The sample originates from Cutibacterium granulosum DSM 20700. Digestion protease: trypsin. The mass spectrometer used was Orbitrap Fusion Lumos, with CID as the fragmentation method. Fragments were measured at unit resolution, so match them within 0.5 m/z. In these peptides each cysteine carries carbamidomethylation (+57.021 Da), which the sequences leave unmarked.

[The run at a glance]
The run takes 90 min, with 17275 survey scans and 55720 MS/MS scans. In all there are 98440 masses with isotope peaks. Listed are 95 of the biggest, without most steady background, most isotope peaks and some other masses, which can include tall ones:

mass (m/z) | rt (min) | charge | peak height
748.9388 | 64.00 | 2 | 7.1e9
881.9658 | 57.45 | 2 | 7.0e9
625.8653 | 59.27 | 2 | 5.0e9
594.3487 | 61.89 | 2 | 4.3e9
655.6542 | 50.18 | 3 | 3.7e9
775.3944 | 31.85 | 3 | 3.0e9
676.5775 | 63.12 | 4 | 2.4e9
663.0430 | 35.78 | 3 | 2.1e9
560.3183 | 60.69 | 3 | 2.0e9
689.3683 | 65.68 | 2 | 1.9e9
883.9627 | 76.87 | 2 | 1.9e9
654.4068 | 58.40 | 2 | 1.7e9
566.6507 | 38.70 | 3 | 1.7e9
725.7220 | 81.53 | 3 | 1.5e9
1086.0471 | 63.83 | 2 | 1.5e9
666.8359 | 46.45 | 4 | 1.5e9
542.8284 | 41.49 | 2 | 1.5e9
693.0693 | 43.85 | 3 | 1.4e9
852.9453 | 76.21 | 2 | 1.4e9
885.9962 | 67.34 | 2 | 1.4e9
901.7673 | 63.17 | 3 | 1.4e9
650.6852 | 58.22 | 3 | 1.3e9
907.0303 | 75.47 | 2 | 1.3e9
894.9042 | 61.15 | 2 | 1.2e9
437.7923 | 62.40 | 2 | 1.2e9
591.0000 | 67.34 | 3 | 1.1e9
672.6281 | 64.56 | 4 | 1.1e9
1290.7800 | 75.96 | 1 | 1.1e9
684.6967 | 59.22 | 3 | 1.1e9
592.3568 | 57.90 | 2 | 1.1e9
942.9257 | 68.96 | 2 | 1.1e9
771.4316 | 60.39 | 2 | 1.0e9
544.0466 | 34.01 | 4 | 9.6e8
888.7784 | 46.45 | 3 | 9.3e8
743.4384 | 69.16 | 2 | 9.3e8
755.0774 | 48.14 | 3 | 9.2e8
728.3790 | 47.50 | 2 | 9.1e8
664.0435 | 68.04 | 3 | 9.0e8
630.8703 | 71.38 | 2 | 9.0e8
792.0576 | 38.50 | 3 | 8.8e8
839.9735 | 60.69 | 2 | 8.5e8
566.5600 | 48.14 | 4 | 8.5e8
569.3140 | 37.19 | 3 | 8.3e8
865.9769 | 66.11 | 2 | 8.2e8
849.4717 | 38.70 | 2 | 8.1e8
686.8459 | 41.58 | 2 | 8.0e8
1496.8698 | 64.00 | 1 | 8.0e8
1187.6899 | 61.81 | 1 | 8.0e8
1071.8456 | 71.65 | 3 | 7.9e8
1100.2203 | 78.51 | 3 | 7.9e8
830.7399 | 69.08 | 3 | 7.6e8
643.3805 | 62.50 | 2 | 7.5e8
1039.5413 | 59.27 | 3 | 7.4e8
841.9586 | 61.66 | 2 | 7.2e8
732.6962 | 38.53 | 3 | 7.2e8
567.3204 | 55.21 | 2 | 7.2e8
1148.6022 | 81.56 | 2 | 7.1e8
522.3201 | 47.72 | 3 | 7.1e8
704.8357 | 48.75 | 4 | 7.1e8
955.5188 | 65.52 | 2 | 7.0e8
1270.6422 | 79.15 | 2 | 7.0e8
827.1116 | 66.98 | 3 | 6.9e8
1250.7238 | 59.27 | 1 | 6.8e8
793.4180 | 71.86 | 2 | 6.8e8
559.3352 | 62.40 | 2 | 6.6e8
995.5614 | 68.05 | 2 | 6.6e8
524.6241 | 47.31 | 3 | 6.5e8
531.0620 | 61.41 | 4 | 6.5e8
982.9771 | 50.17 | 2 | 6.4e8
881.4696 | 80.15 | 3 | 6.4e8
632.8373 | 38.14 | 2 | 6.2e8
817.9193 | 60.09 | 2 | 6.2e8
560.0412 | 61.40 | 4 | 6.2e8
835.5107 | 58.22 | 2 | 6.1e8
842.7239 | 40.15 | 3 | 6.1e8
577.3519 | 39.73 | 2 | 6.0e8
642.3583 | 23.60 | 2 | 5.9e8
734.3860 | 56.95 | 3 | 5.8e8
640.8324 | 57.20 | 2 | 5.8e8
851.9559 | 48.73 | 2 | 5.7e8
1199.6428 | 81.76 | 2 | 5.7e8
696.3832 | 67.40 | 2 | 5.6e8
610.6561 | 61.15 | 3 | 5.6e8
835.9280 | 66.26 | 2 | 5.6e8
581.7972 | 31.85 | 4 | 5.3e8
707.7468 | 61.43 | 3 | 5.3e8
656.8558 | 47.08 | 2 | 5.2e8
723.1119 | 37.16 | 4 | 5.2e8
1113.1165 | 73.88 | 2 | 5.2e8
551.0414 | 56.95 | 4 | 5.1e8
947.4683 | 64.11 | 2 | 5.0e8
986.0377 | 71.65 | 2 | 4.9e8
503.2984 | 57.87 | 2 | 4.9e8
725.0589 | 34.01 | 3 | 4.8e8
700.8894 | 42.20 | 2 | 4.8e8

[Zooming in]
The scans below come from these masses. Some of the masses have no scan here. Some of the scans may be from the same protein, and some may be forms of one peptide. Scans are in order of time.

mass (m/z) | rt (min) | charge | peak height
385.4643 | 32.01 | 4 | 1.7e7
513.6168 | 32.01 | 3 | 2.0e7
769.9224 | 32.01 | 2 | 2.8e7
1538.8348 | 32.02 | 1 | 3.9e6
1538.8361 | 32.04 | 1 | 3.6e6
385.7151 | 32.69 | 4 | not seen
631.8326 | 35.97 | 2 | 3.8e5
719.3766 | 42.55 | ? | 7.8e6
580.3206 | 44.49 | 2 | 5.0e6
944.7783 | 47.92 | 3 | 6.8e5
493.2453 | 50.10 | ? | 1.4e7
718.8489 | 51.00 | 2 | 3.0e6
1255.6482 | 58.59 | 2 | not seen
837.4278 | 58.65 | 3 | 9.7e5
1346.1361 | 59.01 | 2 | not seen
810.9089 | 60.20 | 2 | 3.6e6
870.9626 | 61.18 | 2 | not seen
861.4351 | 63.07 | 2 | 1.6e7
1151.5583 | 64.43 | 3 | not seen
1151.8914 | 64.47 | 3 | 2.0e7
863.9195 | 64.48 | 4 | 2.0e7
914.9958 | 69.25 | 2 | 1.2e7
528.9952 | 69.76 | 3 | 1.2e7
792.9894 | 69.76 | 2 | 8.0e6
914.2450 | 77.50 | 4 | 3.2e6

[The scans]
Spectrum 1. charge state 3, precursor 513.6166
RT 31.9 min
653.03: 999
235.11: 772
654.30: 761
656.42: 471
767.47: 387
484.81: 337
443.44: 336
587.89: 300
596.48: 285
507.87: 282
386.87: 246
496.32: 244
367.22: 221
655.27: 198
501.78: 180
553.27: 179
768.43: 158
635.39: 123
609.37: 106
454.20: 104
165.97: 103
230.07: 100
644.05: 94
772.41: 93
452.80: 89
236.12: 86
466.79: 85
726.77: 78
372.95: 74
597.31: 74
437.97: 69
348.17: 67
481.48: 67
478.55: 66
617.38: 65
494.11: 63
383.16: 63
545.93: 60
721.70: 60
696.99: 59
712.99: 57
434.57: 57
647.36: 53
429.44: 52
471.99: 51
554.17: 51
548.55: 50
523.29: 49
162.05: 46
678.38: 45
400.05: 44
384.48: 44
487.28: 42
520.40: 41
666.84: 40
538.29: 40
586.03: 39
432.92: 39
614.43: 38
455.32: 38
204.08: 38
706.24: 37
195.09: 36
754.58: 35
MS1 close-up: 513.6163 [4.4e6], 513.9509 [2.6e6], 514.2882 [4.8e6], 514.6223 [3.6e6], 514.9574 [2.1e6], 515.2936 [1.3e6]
Peptide: PHLTVSHLTVSYGK
Confidence in the match: 0.99
Source protein: Multidrug ABC transporter ATPase (L860_14290, A0A9X5R209)
Explained peaks:
204.08	y2
235.11	b2
348.17	b3
367.22	y3
386.87	b7++
443.44	b8++
452.80	y8++
454.20	y4
455.32	y4 isotope
484.81	b9-H2O++
496.32	y9++
507.87	parent-H2O+++
545.93	y10++
553.27	y5
554.17	y5 isotope
596.48	y11++
617.38	b6-H2O
635.39	b6
644.05	y12-H2O++
653.03	y12++
654.30	y6
655.27	y6 isotope
696.99	b13++
767.47	y7
768.43	y7 isotope
772.41	b7

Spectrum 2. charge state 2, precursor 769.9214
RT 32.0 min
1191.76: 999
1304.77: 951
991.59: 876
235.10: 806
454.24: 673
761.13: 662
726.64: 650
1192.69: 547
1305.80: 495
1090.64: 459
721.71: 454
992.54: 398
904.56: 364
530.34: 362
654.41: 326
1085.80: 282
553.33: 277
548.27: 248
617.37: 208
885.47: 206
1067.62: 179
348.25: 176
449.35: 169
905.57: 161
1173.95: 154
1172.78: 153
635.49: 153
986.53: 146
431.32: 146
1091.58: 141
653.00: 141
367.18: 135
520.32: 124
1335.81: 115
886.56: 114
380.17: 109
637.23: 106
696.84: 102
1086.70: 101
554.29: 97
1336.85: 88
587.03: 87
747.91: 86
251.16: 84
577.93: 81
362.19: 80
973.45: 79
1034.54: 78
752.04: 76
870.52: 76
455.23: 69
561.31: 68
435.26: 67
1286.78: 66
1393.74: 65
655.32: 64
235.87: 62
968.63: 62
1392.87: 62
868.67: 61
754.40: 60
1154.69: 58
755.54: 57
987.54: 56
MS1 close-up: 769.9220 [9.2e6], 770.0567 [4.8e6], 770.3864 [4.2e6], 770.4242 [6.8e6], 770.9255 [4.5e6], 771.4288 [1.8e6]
Same neutral mass as scan 1, in a different charge state and at about the same time. Shared peaks include scan 1's b2, b3, b6, y3, y4, y5, y6 and y12++.
Peptide: PHLTVSHLTVSYGK
Confidence in the match: 0.99
Source protein: Multidrug ABC transporter ATPase (L860_14290, A0A9X5R209)
Explained peaks:
235.10	b2
348.25	b3
367.18	y3
431.32	b4-H2O
449.35	b4
454.24	y4
455.23	y4 isotope
520.32	a5
530.34	b5-H2O
548.27	b5
553.33	y5
554.29	y5 isotope
587.03	b11++
617.37	b6-H2O
635.49	b6
653.00	y12++
654.41	y6
655.32	y6 isotope
721.71	y13++
754.40	b7-H2O
761.13	parent-H2O++
885.47	b8
904.56	y8
905.57	y8 isotope
968.63	b9-H2O
973.45	y9-H2O
986.53	b9
987.54	b9 isotope
991.59	y9
992.54	y9 isotope
1067.62	b10-H2O
1085.80	b10
1086.70	b10 isotope
1090.64	y10
1091.58	y10 isotope
1154.69	b11-H2O
1172.78	b11
1191.76	y11
1192.69	y11 isotope
1286.78	y12-H2O
1304.77	y12
1305.80	y12 isotope
1335.81	b12
1336.85	b12 isotope
1392.87	b13
1393.74	b13 isotope

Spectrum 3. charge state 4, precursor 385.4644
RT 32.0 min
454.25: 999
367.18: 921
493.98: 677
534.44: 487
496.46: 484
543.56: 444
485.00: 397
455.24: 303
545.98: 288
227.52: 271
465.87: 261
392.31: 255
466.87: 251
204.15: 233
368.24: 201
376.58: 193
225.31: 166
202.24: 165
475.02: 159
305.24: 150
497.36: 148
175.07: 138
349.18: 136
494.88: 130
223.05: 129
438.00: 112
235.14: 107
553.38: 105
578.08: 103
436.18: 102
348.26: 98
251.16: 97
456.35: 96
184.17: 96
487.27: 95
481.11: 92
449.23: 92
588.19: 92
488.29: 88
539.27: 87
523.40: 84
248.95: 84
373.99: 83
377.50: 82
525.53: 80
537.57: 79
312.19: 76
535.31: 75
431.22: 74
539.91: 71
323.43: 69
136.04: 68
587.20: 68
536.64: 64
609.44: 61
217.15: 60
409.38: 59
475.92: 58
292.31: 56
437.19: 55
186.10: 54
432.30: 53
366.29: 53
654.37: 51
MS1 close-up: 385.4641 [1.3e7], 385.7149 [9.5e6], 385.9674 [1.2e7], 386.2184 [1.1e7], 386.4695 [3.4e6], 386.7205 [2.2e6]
Same neutral mass as scan 2, at another charge and at about the same time. The peaks in common include scan 2's b2, b3, b4, y3, y4, y5 and y6.
Peptide: PHLTVSHLTVSYGK
Confidence in the match: 0.99
Source protein: Multidrug ABC transporter ATPase (L860_14290, A0A9X5R209)
Explained peaks:
136.04	immonium Y
186.10	y2-H2O
204.15	y2
217.15	b2-H2O
225.31	b4++
235.14	b2
348.26	b3
349.18	y3-H2O
367.18	y3
368.24	y3 isotope
431.22	b4-H2O
449.23	b4
454.25	y4
455.24	y4 isotope
485.00	b9-H2O++
493.98	b9++
496.46	y9++
534.44	b10-H2O++
543.56	b10++
545.98	y10++
553.38	y5
654.37	y6

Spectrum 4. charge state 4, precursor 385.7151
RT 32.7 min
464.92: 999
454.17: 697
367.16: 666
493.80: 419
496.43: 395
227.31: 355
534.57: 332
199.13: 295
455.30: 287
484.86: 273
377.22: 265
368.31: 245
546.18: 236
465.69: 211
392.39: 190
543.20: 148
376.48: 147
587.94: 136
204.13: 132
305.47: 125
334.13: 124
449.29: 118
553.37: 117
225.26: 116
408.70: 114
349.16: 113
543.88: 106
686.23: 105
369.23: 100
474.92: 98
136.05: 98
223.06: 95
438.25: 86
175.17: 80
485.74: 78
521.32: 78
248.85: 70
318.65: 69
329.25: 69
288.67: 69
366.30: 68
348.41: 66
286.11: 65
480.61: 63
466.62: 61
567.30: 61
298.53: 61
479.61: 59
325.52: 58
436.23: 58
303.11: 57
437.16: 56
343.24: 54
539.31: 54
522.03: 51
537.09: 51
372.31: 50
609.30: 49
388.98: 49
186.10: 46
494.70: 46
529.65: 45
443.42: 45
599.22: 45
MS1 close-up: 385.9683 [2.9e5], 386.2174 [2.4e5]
Peptide: PHLTVSHLTVSYGK picked at isotope +1
Confidence in the match: 0.99
Source protein: Multidrug ABC transporter ATPase (L860_14290, A0A9X5R209)
Explained peaks:
136.05	immonium Y
186.10	y2-H2O
204.13	y2
225.26	b4++
349.16	y3-H2O
367.16	y3
436.23	y4-H2O
443.42	b8++
449.29	b4
454.17	y4
455.30	y4 isotope
464.92	b13+++
484.86	b9-H2O++
493.80	b9++
496.43	y9++
534.57	b10-H2O++
543.20	b10++
553.37	y5

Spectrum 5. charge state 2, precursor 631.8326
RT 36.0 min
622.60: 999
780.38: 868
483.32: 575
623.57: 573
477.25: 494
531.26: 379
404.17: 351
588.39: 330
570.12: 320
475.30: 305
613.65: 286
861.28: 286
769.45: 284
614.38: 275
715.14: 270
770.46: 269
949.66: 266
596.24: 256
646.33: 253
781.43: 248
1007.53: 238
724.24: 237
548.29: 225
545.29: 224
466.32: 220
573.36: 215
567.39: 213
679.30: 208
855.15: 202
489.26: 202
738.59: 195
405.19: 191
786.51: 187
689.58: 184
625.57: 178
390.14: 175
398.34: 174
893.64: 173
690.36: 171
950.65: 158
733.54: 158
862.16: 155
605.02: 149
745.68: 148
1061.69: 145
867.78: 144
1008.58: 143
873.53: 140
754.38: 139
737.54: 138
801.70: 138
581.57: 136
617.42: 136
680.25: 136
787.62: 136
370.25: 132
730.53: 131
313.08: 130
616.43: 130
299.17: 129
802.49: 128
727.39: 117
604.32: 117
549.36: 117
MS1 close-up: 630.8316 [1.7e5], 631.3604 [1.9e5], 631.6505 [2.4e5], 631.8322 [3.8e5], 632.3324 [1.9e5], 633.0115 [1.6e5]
Peptide: AAINITMASTNR
Confidence in the match: 0.99
Source protein: Putative lipoprotein (H641_07587, U1F8D8)
Explained peaks:
370.25	b4
390.14	y3
466.32	b5-NH3
477.25	y4
483.32	b5
531.26	y5-NH3
548.29	y5
622.60	parent-H2O++
679.30	y6
780.38	y7
781.43	y7 isotope
786.51	b8
873.53	b9
1007.53	y9
1008.58	y9 isotope

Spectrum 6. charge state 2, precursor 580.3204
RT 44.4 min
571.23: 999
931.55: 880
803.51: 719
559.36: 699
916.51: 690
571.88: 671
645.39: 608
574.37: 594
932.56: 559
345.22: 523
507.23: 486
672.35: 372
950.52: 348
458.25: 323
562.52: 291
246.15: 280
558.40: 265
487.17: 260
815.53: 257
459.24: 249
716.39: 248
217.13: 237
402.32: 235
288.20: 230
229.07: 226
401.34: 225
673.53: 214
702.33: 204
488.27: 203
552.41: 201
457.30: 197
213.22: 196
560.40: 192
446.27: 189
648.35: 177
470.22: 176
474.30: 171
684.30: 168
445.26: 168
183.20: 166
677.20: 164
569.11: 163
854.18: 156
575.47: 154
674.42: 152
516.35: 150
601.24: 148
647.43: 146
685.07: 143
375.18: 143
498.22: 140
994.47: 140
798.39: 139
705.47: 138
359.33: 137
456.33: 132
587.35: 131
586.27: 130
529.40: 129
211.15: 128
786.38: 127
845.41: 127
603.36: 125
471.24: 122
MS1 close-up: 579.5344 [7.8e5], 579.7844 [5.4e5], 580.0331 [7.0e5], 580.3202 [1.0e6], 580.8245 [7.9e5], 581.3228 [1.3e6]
Peptide: IDSGDLTIVAR
Confidence in the match: 0.99
Source protein: Nicotinate phosphoribosyltransferase (H641_07020, U1F951)
Explained peaks:
211.15	b2-H2O
229.07	b2
246.15	y2
288.20	a3
345.22	y3
458.25	y4
470.22	b5-H2O
559.36	y5
560.40	y5 isotope
571.23	parent-H2O++
601.24	b6
672.35	y6
673.53	y6 isotope
684.30	b7-H2O
702.33	b7
815.53	b8
931.55	y9
932.56	y9 isotope

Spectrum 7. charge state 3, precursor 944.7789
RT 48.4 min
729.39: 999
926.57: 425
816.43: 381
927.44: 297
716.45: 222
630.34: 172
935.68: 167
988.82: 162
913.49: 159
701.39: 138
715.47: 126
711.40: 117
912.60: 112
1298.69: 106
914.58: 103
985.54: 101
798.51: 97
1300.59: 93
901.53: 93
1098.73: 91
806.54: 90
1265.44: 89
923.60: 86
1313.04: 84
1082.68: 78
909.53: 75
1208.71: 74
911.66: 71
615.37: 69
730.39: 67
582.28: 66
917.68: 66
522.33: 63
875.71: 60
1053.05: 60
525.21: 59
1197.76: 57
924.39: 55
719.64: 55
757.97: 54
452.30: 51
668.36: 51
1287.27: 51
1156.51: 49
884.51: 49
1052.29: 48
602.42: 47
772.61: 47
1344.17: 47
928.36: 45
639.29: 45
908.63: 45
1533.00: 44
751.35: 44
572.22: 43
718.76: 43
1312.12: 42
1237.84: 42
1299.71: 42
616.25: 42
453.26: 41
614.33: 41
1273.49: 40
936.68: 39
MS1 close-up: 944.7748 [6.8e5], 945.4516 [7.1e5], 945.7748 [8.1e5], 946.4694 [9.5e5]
Peptide: unknown

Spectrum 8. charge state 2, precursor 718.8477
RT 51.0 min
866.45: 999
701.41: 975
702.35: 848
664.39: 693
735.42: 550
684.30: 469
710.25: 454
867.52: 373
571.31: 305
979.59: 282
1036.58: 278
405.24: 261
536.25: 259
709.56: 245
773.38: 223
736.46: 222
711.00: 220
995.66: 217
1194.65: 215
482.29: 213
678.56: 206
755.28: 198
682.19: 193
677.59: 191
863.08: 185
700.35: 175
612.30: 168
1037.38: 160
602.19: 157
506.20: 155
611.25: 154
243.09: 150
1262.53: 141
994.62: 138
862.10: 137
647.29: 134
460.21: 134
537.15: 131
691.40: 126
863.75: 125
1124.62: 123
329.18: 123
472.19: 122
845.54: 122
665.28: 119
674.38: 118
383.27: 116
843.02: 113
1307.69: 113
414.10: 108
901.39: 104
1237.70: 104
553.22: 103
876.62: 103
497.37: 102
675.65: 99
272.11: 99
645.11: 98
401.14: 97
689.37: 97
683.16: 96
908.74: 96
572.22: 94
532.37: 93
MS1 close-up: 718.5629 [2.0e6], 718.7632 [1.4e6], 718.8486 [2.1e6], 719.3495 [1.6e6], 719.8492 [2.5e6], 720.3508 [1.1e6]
Peptide: LEASGLMAQMTER
Confidence in the match: 0.99
Source protein: Septum formation initiator family protein (H641_09220, U1F748)
Explained peaks:
243.09	b2
383.27	b4-H2O
401.14	b4
405.24	y3
536.25	y4
571.31	b6
572.22	b6 isotope
647.29	y5-NH3
664.39	y5
665.28	y5 isotope
674.38	a7
684.30	b7-H2O
710.25	parent-H2O++
735.42	y6
736.46	y6 isotope
773.38	b8
866.45	y7
867.52	y7 isotope
901.39	b9
979.59	y8
1036.58	y9
1194.65	y11
1262.53	b12

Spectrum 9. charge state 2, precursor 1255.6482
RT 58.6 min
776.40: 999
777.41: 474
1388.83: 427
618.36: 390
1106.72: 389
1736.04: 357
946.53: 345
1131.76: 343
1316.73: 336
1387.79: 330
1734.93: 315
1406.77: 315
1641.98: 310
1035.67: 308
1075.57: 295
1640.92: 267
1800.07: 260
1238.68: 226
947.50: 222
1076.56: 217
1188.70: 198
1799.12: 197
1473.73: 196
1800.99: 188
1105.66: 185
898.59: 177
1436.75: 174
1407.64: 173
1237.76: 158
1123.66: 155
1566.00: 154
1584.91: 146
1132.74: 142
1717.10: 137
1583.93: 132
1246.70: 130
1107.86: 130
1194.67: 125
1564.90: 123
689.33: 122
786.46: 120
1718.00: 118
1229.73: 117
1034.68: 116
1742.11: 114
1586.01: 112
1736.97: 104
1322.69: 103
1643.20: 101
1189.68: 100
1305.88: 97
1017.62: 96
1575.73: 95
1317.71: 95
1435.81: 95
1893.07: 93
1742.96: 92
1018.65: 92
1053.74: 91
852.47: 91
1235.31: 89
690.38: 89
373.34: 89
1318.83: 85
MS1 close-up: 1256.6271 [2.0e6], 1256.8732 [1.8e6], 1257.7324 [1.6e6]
Peptide: AQIAAEQGTGPVAQIEGISAGGMPTR
Confidence in the match: 0.90
Source protein: Septum formation initiator family protein (H641_09220, U1F748)
Explained peaks:
373.34	y3
618.36	y6
689.33	y7
776.40	y8
777.41	y8 isotope
852.47	b9-H2O
946.53	y10
947.50	y10 isotope
1075.57	y11
1076.56	y11 isotope
1105.66	b12-H2O
1123.66	b12
1188.70	y12
1189.68	y12 isotope
1194.67	b13
1246.70	parent-H2O++
1316.73	y13
1317.71	y13 isotope
1322.69	b14
1387.79	y14
1435.81	b15
1564.90	b16
1583.93	y16
1584.91	y16 isotope
1640.92	y17
1641.98	y17 isotope
1734.93	b18
1736.04	b18 isotope
1893.07	b20

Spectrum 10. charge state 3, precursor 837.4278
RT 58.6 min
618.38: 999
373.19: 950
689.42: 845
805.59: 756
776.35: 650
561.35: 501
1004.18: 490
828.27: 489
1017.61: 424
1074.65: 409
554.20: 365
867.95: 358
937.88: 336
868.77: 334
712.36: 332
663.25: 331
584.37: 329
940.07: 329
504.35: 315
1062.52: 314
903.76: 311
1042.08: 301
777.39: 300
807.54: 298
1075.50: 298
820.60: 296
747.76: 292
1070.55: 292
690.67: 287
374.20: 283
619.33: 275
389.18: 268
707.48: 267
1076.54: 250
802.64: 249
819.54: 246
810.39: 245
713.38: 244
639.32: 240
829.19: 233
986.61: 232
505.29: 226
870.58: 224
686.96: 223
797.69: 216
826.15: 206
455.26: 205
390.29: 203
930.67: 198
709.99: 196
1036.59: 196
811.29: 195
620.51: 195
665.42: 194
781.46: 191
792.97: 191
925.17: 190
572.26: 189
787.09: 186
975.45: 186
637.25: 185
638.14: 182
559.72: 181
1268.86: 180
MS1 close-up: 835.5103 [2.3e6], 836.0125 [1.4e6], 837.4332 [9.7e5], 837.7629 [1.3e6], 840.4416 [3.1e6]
The same neutral mass as scan 9, in a different charge state and at about the same time. Recurring here: scan 9's y3, y6, y7 and y8.
Peptide: AQIAAEQGTGPVAQIEGISAGGMPTR
Confidence in the match: 0.90
Source protein: Septum formation initiator family protein (H641_09220, U1F748)
Explained peaks:
373.19	y3
374.20	y3 isotope
455.26	b5
504.35	y4
561.35	y5
584.37	b6
618.38	y6
619.33	y6 isotope
689.42	y7
712.36	b7
776.35	y8
777.39	y8 isotope
802.64	b17-H2O++
867.95	b18++
870.58	b9
1004.18	b22++

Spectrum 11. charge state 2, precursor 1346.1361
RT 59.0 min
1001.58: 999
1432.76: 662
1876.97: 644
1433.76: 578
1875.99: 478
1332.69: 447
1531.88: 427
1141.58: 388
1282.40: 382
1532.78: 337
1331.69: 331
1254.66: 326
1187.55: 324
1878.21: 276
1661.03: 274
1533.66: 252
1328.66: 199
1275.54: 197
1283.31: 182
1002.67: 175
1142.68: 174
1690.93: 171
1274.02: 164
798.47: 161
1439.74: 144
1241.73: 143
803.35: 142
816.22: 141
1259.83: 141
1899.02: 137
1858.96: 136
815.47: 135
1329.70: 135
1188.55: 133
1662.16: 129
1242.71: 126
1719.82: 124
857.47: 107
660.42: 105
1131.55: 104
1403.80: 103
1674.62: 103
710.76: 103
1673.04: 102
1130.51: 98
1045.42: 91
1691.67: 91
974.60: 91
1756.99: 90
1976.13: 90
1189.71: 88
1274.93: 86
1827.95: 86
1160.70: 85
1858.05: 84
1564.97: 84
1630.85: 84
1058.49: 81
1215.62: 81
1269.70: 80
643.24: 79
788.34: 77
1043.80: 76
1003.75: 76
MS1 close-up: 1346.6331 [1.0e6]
Peptide: GAPVDGYGVGTSVVTGSGEPTCSFVYK
Confidence in the match: 0.99
Source protein: Nicotinate phosphoribosyltransferase (H641_07020, U1F951)
Explained peaks:
660.42	b7
788.34	a9
798.47	b9-H2O
803.35	y6
816.22	y15++
974.60	b11
1001.58	y8
1002.67	y8 isotope
1043.80	b12-H2O
1130.51	y9
1160.70	b13
1187.55	y10
1188.55	y10 isotope
1241.73	b14-H2O
1242.71	b14-H2O isotope
1259.83	b14
1282.40	y25++
1331.69	y12
1432.76	y13
1433.76	y13 isotope
1531.88	y14
1532.78	y14 isotope
1630.85	y15
1690.93	b19
1858.96	y18-NH3
1875.99	y18
1876.97	y18 isotope

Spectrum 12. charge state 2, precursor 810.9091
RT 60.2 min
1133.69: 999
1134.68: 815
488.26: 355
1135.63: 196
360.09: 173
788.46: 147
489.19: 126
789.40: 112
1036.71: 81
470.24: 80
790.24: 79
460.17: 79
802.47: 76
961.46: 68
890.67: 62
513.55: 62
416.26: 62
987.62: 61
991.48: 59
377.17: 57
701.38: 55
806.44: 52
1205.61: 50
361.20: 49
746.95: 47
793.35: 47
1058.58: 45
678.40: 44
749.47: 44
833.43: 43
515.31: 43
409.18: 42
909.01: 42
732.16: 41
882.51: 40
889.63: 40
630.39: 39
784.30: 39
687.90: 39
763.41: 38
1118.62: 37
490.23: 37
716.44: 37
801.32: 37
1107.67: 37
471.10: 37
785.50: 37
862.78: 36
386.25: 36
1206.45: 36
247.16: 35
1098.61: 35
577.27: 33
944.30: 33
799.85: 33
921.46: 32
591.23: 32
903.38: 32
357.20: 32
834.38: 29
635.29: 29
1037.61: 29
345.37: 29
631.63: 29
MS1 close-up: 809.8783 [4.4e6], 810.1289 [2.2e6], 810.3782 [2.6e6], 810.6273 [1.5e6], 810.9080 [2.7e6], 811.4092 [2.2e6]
Peptide: MDLQPFTSADVAAVR
Confidence in the match: 0.99
Source protein: Septum formation initiator family protein (H641_09220, U1F748)
Explained peaks:
247.16	b2
345.37	y3
360.09	b3
361.20	b3 isotope
416.26	y4
460.17	a4
470.24	b4-H2O
488.26	b4
489.19	b4 isotope
515.31	y5
630.39	y6
687.90	y13++
701.38	y7
788.46	y8
833.43	b7
834.38	b7 isotope
889.63	y9
903.38	b8-NH3
991.48	b9
1036.71	y10
1037.61	y10 isotope
1133.69	y11
1134.68	y11 isotope
1205.61	b11
1206.45	b11 isotope

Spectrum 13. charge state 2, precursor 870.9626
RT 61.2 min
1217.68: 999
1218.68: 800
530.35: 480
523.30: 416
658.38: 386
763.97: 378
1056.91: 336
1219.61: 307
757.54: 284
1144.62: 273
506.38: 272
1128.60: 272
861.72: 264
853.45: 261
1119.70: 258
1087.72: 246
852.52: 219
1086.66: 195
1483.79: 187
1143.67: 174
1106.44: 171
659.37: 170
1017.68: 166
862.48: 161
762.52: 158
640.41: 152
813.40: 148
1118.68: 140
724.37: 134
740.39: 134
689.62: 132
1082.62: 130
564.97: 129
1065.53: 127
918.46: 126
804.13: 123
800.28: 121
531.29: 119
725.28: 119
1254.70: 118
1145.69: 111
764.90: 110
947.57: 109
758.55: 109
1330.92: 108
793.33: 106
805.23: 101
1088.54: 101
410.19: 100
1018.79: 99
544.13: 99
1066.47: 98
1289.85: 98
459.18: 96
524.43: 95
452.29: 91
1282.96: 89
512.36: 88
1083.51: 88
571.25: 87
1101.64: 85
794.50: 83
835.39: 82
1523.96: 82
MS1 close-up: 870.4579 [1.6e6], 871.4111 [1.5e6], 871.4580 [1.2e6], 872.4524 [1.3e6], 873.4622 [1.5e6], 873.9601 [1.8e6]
Peptide: not identified

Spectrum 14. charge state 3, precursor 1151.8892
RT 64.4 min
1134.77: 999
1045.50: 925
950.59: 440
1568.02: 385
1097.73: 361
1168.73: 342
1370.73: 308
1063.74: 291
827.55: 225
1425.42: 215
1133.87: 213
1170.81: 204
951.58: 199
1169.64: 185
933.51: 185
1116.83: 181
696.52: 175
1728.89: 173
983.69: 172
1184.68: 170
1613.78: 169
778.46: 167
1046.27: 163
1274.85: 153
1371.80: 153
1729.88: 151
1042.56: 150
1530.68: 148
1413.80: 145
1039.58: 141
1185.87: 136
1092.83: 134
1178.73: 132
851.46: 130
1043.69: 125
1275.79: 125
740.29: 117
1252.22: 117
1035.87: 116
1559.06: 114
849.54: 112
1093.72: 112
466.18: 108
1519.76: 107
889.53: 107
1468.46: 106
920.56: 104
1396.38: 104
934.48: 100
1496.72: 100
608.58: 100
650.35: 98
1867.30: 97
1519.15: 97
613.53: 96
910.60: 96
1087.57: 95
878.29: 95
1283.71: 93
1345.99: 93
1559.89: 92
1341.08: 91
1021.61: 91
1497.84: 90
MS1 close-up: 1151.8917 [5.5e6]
Peptide: unassigned

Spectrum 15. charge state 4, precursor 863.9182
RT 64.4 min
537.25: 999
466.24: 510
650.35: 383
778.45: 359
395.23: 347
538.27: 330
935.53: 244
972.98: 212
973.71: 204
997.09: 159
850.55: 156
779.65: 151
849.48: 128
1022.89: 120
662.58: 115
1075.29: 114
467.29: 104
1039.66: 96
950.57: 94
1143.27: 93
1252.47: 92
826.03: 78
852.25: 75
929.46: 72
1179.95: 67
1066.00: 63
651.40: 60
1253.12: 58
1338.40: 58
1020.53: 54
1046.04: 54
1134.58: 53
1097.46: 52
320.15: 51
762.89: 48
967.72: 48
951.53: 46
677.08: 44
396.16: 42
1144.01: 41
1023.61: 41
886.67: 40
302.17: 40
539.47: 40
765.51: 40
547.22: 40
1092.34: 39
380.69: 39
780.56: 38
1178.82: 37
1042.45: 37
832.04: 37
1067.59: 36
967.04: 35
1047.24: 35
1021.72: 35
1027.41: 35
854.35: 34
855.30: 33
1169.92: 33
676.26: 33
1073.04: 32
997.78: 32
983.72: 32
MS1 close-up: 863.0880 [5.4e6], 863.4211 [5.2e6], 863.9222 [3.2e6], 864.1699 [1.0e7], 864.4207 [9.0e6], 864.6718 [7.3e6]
Peptide: YGVPTSGTAAHAFTLLHDNESDAFTAQLAAYGR
Confidence in the match: 0.99
Source protein: Nicotinate phosphoribosyltransferase (H641_07020, U1F951)
Explained peaks:
302.17	b3-H2O
320.15	b3
395.23	y3
396.16	y3 isotope
466.24	y4
467.29	y4 isotope
537.25	y5
538.27	y5 isotope
650.35	y6
651.40	y6 isotope
778.45	y7
779.65	y7 isotope
849.48	y8
850.55	y23+++
935.53	b27+++
950.57	y9
951.53	y9 isotope
972.98	b28+++
1042.45	b11
1143.27	b22++
1178.82	b23++
1252.47	b24++

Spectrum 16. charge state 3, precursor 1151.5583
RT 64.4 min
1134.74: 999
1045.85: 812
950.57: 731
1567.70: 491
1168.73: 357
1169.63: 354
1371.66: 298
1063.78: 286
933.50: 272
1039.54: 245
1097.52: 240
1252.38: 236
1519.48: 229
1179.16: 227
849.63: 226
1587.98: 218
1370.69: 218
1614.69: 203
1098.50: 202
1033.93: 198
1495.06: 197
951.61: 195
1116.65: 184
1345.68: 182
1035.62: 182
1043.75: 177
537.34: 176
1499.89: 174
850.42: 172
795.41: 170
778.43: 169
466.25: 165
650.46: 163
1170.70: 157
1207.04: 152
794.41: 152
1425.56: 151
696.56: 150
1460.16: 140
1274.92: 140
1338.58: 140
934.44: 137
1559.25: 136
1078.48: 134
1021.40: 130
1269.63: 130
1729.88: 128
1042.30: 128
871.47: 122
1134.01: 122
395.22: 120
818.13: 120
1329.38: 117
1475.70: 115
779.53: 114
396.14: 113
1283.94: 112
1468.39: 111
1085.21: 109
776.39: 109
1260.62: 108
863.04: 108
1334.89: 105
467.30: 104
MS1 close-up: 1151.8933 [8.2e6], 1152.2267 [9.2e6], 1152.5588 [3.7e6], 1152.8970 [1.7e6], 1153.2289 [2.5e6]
Same neutral mass as scan 15, in a different charge state and at about the same time. Recurring here: scan 15's b24++, y3, y4, y5, y6, y7, y8 and y9.
Peptide: YGVPTSGTAAHAFTLLHDNESDAFTAQLAAYGR
Confidence in the match: 0.99
Source protein: Nicotinate phosphoribosyltransferase (H641_07020, U1F951)
Explained peaks:
395.22	y3
466.25	y4
537.34	y5
650.46	y6
778.43	y7
794.41	b16++
849.63	y8
863.04	b17++
933.50	y17++ or y9-NH3
950.57	y9
951.61	y9 isotope
1042.30	b20++
1078.48	y31+++
1168.73	y11
1252.38	b24++
1260.62	b13
1274.92	y23++
1283.94	y12
1329.38	b26-H2O++
1338.58	b26++
1345.68	y25++
1370.69	y13
1468.39	y28++
1499.89	y14
1567.70	y30++
1587.98	b16

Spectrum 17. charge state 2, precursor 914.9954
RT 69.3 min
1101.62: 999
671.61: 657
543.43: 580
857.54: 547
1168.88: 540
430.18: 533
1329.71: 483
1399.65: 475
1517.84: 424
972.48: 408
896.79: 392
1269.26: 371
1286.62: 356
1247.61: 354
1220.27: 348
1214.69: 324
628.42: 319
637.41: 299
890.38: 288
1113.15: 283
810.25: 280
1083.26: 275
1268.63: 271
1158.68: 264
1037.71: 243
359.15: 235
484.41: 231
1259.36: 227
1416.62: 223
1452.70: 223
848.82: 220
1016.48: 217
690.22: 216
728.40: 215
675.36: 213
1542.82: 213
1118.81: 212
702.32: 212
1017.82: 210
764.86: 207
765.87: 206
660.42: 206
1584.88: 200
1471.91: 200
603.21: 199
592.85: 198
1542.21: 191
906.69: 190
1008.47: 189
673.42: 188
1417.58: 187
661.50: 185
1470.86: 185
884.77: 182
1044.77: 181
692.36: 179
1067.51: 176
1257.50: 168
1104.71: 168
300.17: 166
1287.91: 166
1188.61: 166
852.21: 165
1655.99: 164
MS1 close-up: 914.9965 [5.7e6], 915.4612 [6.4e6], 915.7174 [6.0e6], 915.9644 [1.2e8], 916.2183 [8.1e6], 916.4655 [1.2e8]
Peptide: VIVTSDLDEWQIAALR
Confidence in the match: 0.99
Source protein: Nicotinate phosphoribosyltransferase (H641_07020, U1F951)
Explained peaks:
359.15	y3
430.18	y4
543.43	y5
671.61	y6
728.40	b7
857.54	y7
972.48	b9
1101.62	y9
1158.68	b10
1214.69	y10
1268.63	b11-H2O
1286.62	b11
1329.71	y11
1399.65	b12
1416.62	y12
1417.58	y12 isotope
1452.70	b13-H2O
1470.86	b13
1471.91	b13 isotope
1517.84	y13

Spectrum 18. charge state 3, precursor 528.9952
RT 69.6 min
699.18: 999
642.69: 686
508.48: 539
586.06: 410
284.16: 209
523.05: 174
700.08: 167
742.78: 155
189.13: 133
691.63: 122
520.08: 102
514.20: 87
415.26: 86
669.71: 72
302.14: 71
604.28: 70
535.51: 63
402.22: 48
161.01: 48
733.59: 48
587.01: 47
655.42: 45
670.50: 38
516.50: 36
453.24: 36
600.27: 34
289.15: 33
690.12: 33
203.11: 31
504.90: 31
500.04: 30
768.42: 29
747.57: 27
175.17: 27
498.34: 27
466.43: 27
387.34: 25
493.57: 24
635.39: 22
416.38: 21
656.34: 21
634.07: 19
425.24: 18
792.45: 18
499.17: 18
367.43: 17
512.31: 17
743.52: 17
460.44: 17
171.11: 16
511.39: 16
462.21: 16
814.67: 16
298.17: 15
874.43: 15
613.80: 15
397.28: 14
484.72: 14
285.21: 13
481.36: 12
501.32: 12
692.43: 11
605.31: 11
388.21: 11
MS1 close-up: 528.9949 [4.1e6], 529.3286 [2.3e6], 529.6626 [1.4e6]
Peptide: TSLLTALATLVRPTK
Confidence in the match: 0.99
Source protein: Multidrug ABC transporter ATPase (L860_14290, A0A9X5R209)
Explained peaks:
161.01	a2
189.13	b2
284.16	b3-H2O
302.14	b3
415.26	b4
416.38	b4 isotope
498.34	b5-H2O
500.04	y9++
523.05	parent-H2O+++
535.51	y10++
586.06	y11++
600.27	y5
642.69	y12++
699.18	y13++
742.78	y14++

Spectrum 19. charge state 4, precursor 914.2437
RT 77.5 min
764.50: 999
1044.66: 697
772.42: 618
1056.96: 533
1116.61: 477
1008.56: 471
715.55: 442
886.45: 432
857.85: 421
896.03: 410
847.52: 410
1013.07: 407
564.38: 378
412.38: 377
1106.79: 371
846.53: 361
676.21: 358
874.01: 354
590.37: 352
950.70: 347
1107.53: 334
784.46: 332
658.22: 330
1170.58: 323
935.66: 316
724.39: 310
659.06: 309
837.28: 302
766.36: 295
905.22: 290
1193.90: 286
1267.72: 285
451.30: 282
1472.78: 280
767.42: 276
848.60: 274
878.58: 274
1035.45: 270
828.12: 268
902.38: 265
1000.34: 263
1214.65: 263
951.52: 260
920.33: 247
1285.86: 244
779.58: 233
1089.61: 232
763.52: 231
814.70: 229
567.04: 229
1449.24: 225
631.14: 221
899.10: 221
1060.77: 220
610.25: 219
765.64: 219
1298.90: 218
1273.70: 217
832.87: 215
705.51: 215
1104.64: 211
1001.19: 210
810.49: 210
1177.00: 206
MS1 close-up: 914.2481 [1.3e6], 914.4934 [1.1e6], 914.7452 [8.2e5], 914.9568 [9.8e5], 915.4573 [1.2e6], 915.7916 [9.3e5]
Peptide: ILGAVAGHAITIVSTHLVEDIIDHAQ[Deamidated]TITVMNSGR
Confidence in the match: 0.50
Competing matches: ILGAVAGHAITIVSTHLVEDIIDHAQTITVMN[Deamidated]SGR 0.30
Source protein: Multidrug ABC transporter ATPase (L860_14290, A0A9X5R209)
Explained peaks under the best match:
564.38	y5
705.51	y19+++
764.50	y7
765.64	y7 isotope
828.12	b17++
846.53	y23+++
1089.61	y10-H2O
1107.53	y10
1170.58	b23++
1285.86	b14-H2O

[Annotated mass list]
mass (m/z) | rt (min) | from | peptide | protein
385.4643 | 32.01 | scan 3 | PHLTVSHLTVSYGK | Multidrug ABC transporter ATPase (A0A9X5R209)
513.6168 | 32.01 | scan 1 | PHLTVSHLTVSYGK | Multidrug ABC transporter ATPase (A0A9X5R209)
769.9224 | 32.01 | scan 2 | PHLTVSHLTVSYGK | Multidrug ABC transporter ATPase (A0A9X5R209)
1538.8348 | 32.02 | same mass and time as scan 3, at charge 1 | PHLTVSHLTVSYGK | Multidrug ABC transporter ATPase (A0A9X5R209)
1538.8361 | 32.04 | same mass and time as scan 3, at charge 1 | PHLTVSHLTVSYGK | Multidrug ABC transporter ATPase (A0A9X5R209)
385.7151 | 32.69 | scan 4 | PHLTVSHLTVSYGK picked at isotope +1 | Multidrug ABC transporter ATPase (A0A9X5R209)
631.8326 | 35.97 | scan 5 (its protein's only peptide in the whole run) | AAINITMASTNR | Putative lipoprotein (U1F8D8) (rests on one peptide)
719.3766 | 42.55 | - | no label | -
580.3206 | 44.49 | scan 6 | IDSGDLTIVAR | Nicotinate phosphoribosyltransferase (U1F951)
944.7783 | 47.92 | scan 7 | no label | -
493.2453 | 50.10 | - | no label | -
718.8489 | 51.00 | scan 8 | LEASGLMAQMTER | Septum formation initiator family protein (U1F748)
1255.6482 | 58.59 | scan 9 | AQIAAEQGTGPVAQIEGISAGGMPTR | Septum formation initiator family protein (U1F748)
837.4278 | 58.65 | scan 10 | AQIAAEQGTGPVAQIEGISAGGMPTR | Septum formation initiator family protein (U1F748)
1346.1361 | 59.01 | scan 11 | GAPVDGYGVGTSVVTGSGEPTCSFVYK | Nicotinate phosphoribosyltransferase (U1F951)
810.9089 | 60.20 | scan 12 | MDLQPFTSADVAAVR | Septum formation initiator family protein (U1F748)
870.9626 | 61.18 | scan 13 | no label | -
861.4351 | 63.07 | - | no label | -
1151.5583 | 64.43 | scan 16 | YGVPTSGTAAHAFTLLHDNESDAFTAQLAAYGR | Nicotinate phosphoribosyltransferase (U1F951)
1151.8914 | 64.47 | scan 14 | no label | -
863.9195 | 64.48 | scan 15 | YGVPTSGTAAHAFTLLHDNESDAFTAQLAAYGR | Nicotinate phosphoribosyltransferase (U1F951)
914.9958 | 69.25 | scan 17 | VIVTSDLDEWQIAALR | Nicotinate phosphoribosyltransferase (U1F951)
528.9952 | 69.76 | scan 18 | TSLLTALATLVRPTK | Multidrug ABC transporter ATPase (A0A9X5R209)
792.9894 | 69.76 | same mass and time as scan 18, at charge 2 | TSLLTALATLVRPTK | Multidrug ABC transporter ATPase (A0A9X5R209)
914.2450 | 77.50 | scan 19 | ILGAVAGHAITIVSTHLVEDIIDHAQ[Deamidated]TITVMNSGR (uncertain) | Multidrug ABC transporter ATPase (A0A9X5R209)

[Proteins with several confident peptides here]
- Scans 1, 2, 3, 4, 18 and 19: 3 peptides of Multidrug ABC transporter ATPase (L860_14290, A0A9X5R209). These scans cover residues 2-15, 42-56 and 171-205 of its 233 residues.
- Scans 6, 11, 15, 16 and 17: 4 peptides of Nicotinate phosphoribosyltransferase (H641_07020, U1F951). These scans cover residues 187-219, 250-260 and 276-318 of its 444 residues.
- Scans 8, 9, 10 and 12: 3 peptides of Septum formation initiator family protein (H641_09220, U1F748). These scans cover residues 1-15, 70-82 and 105-130 of its 228 residues.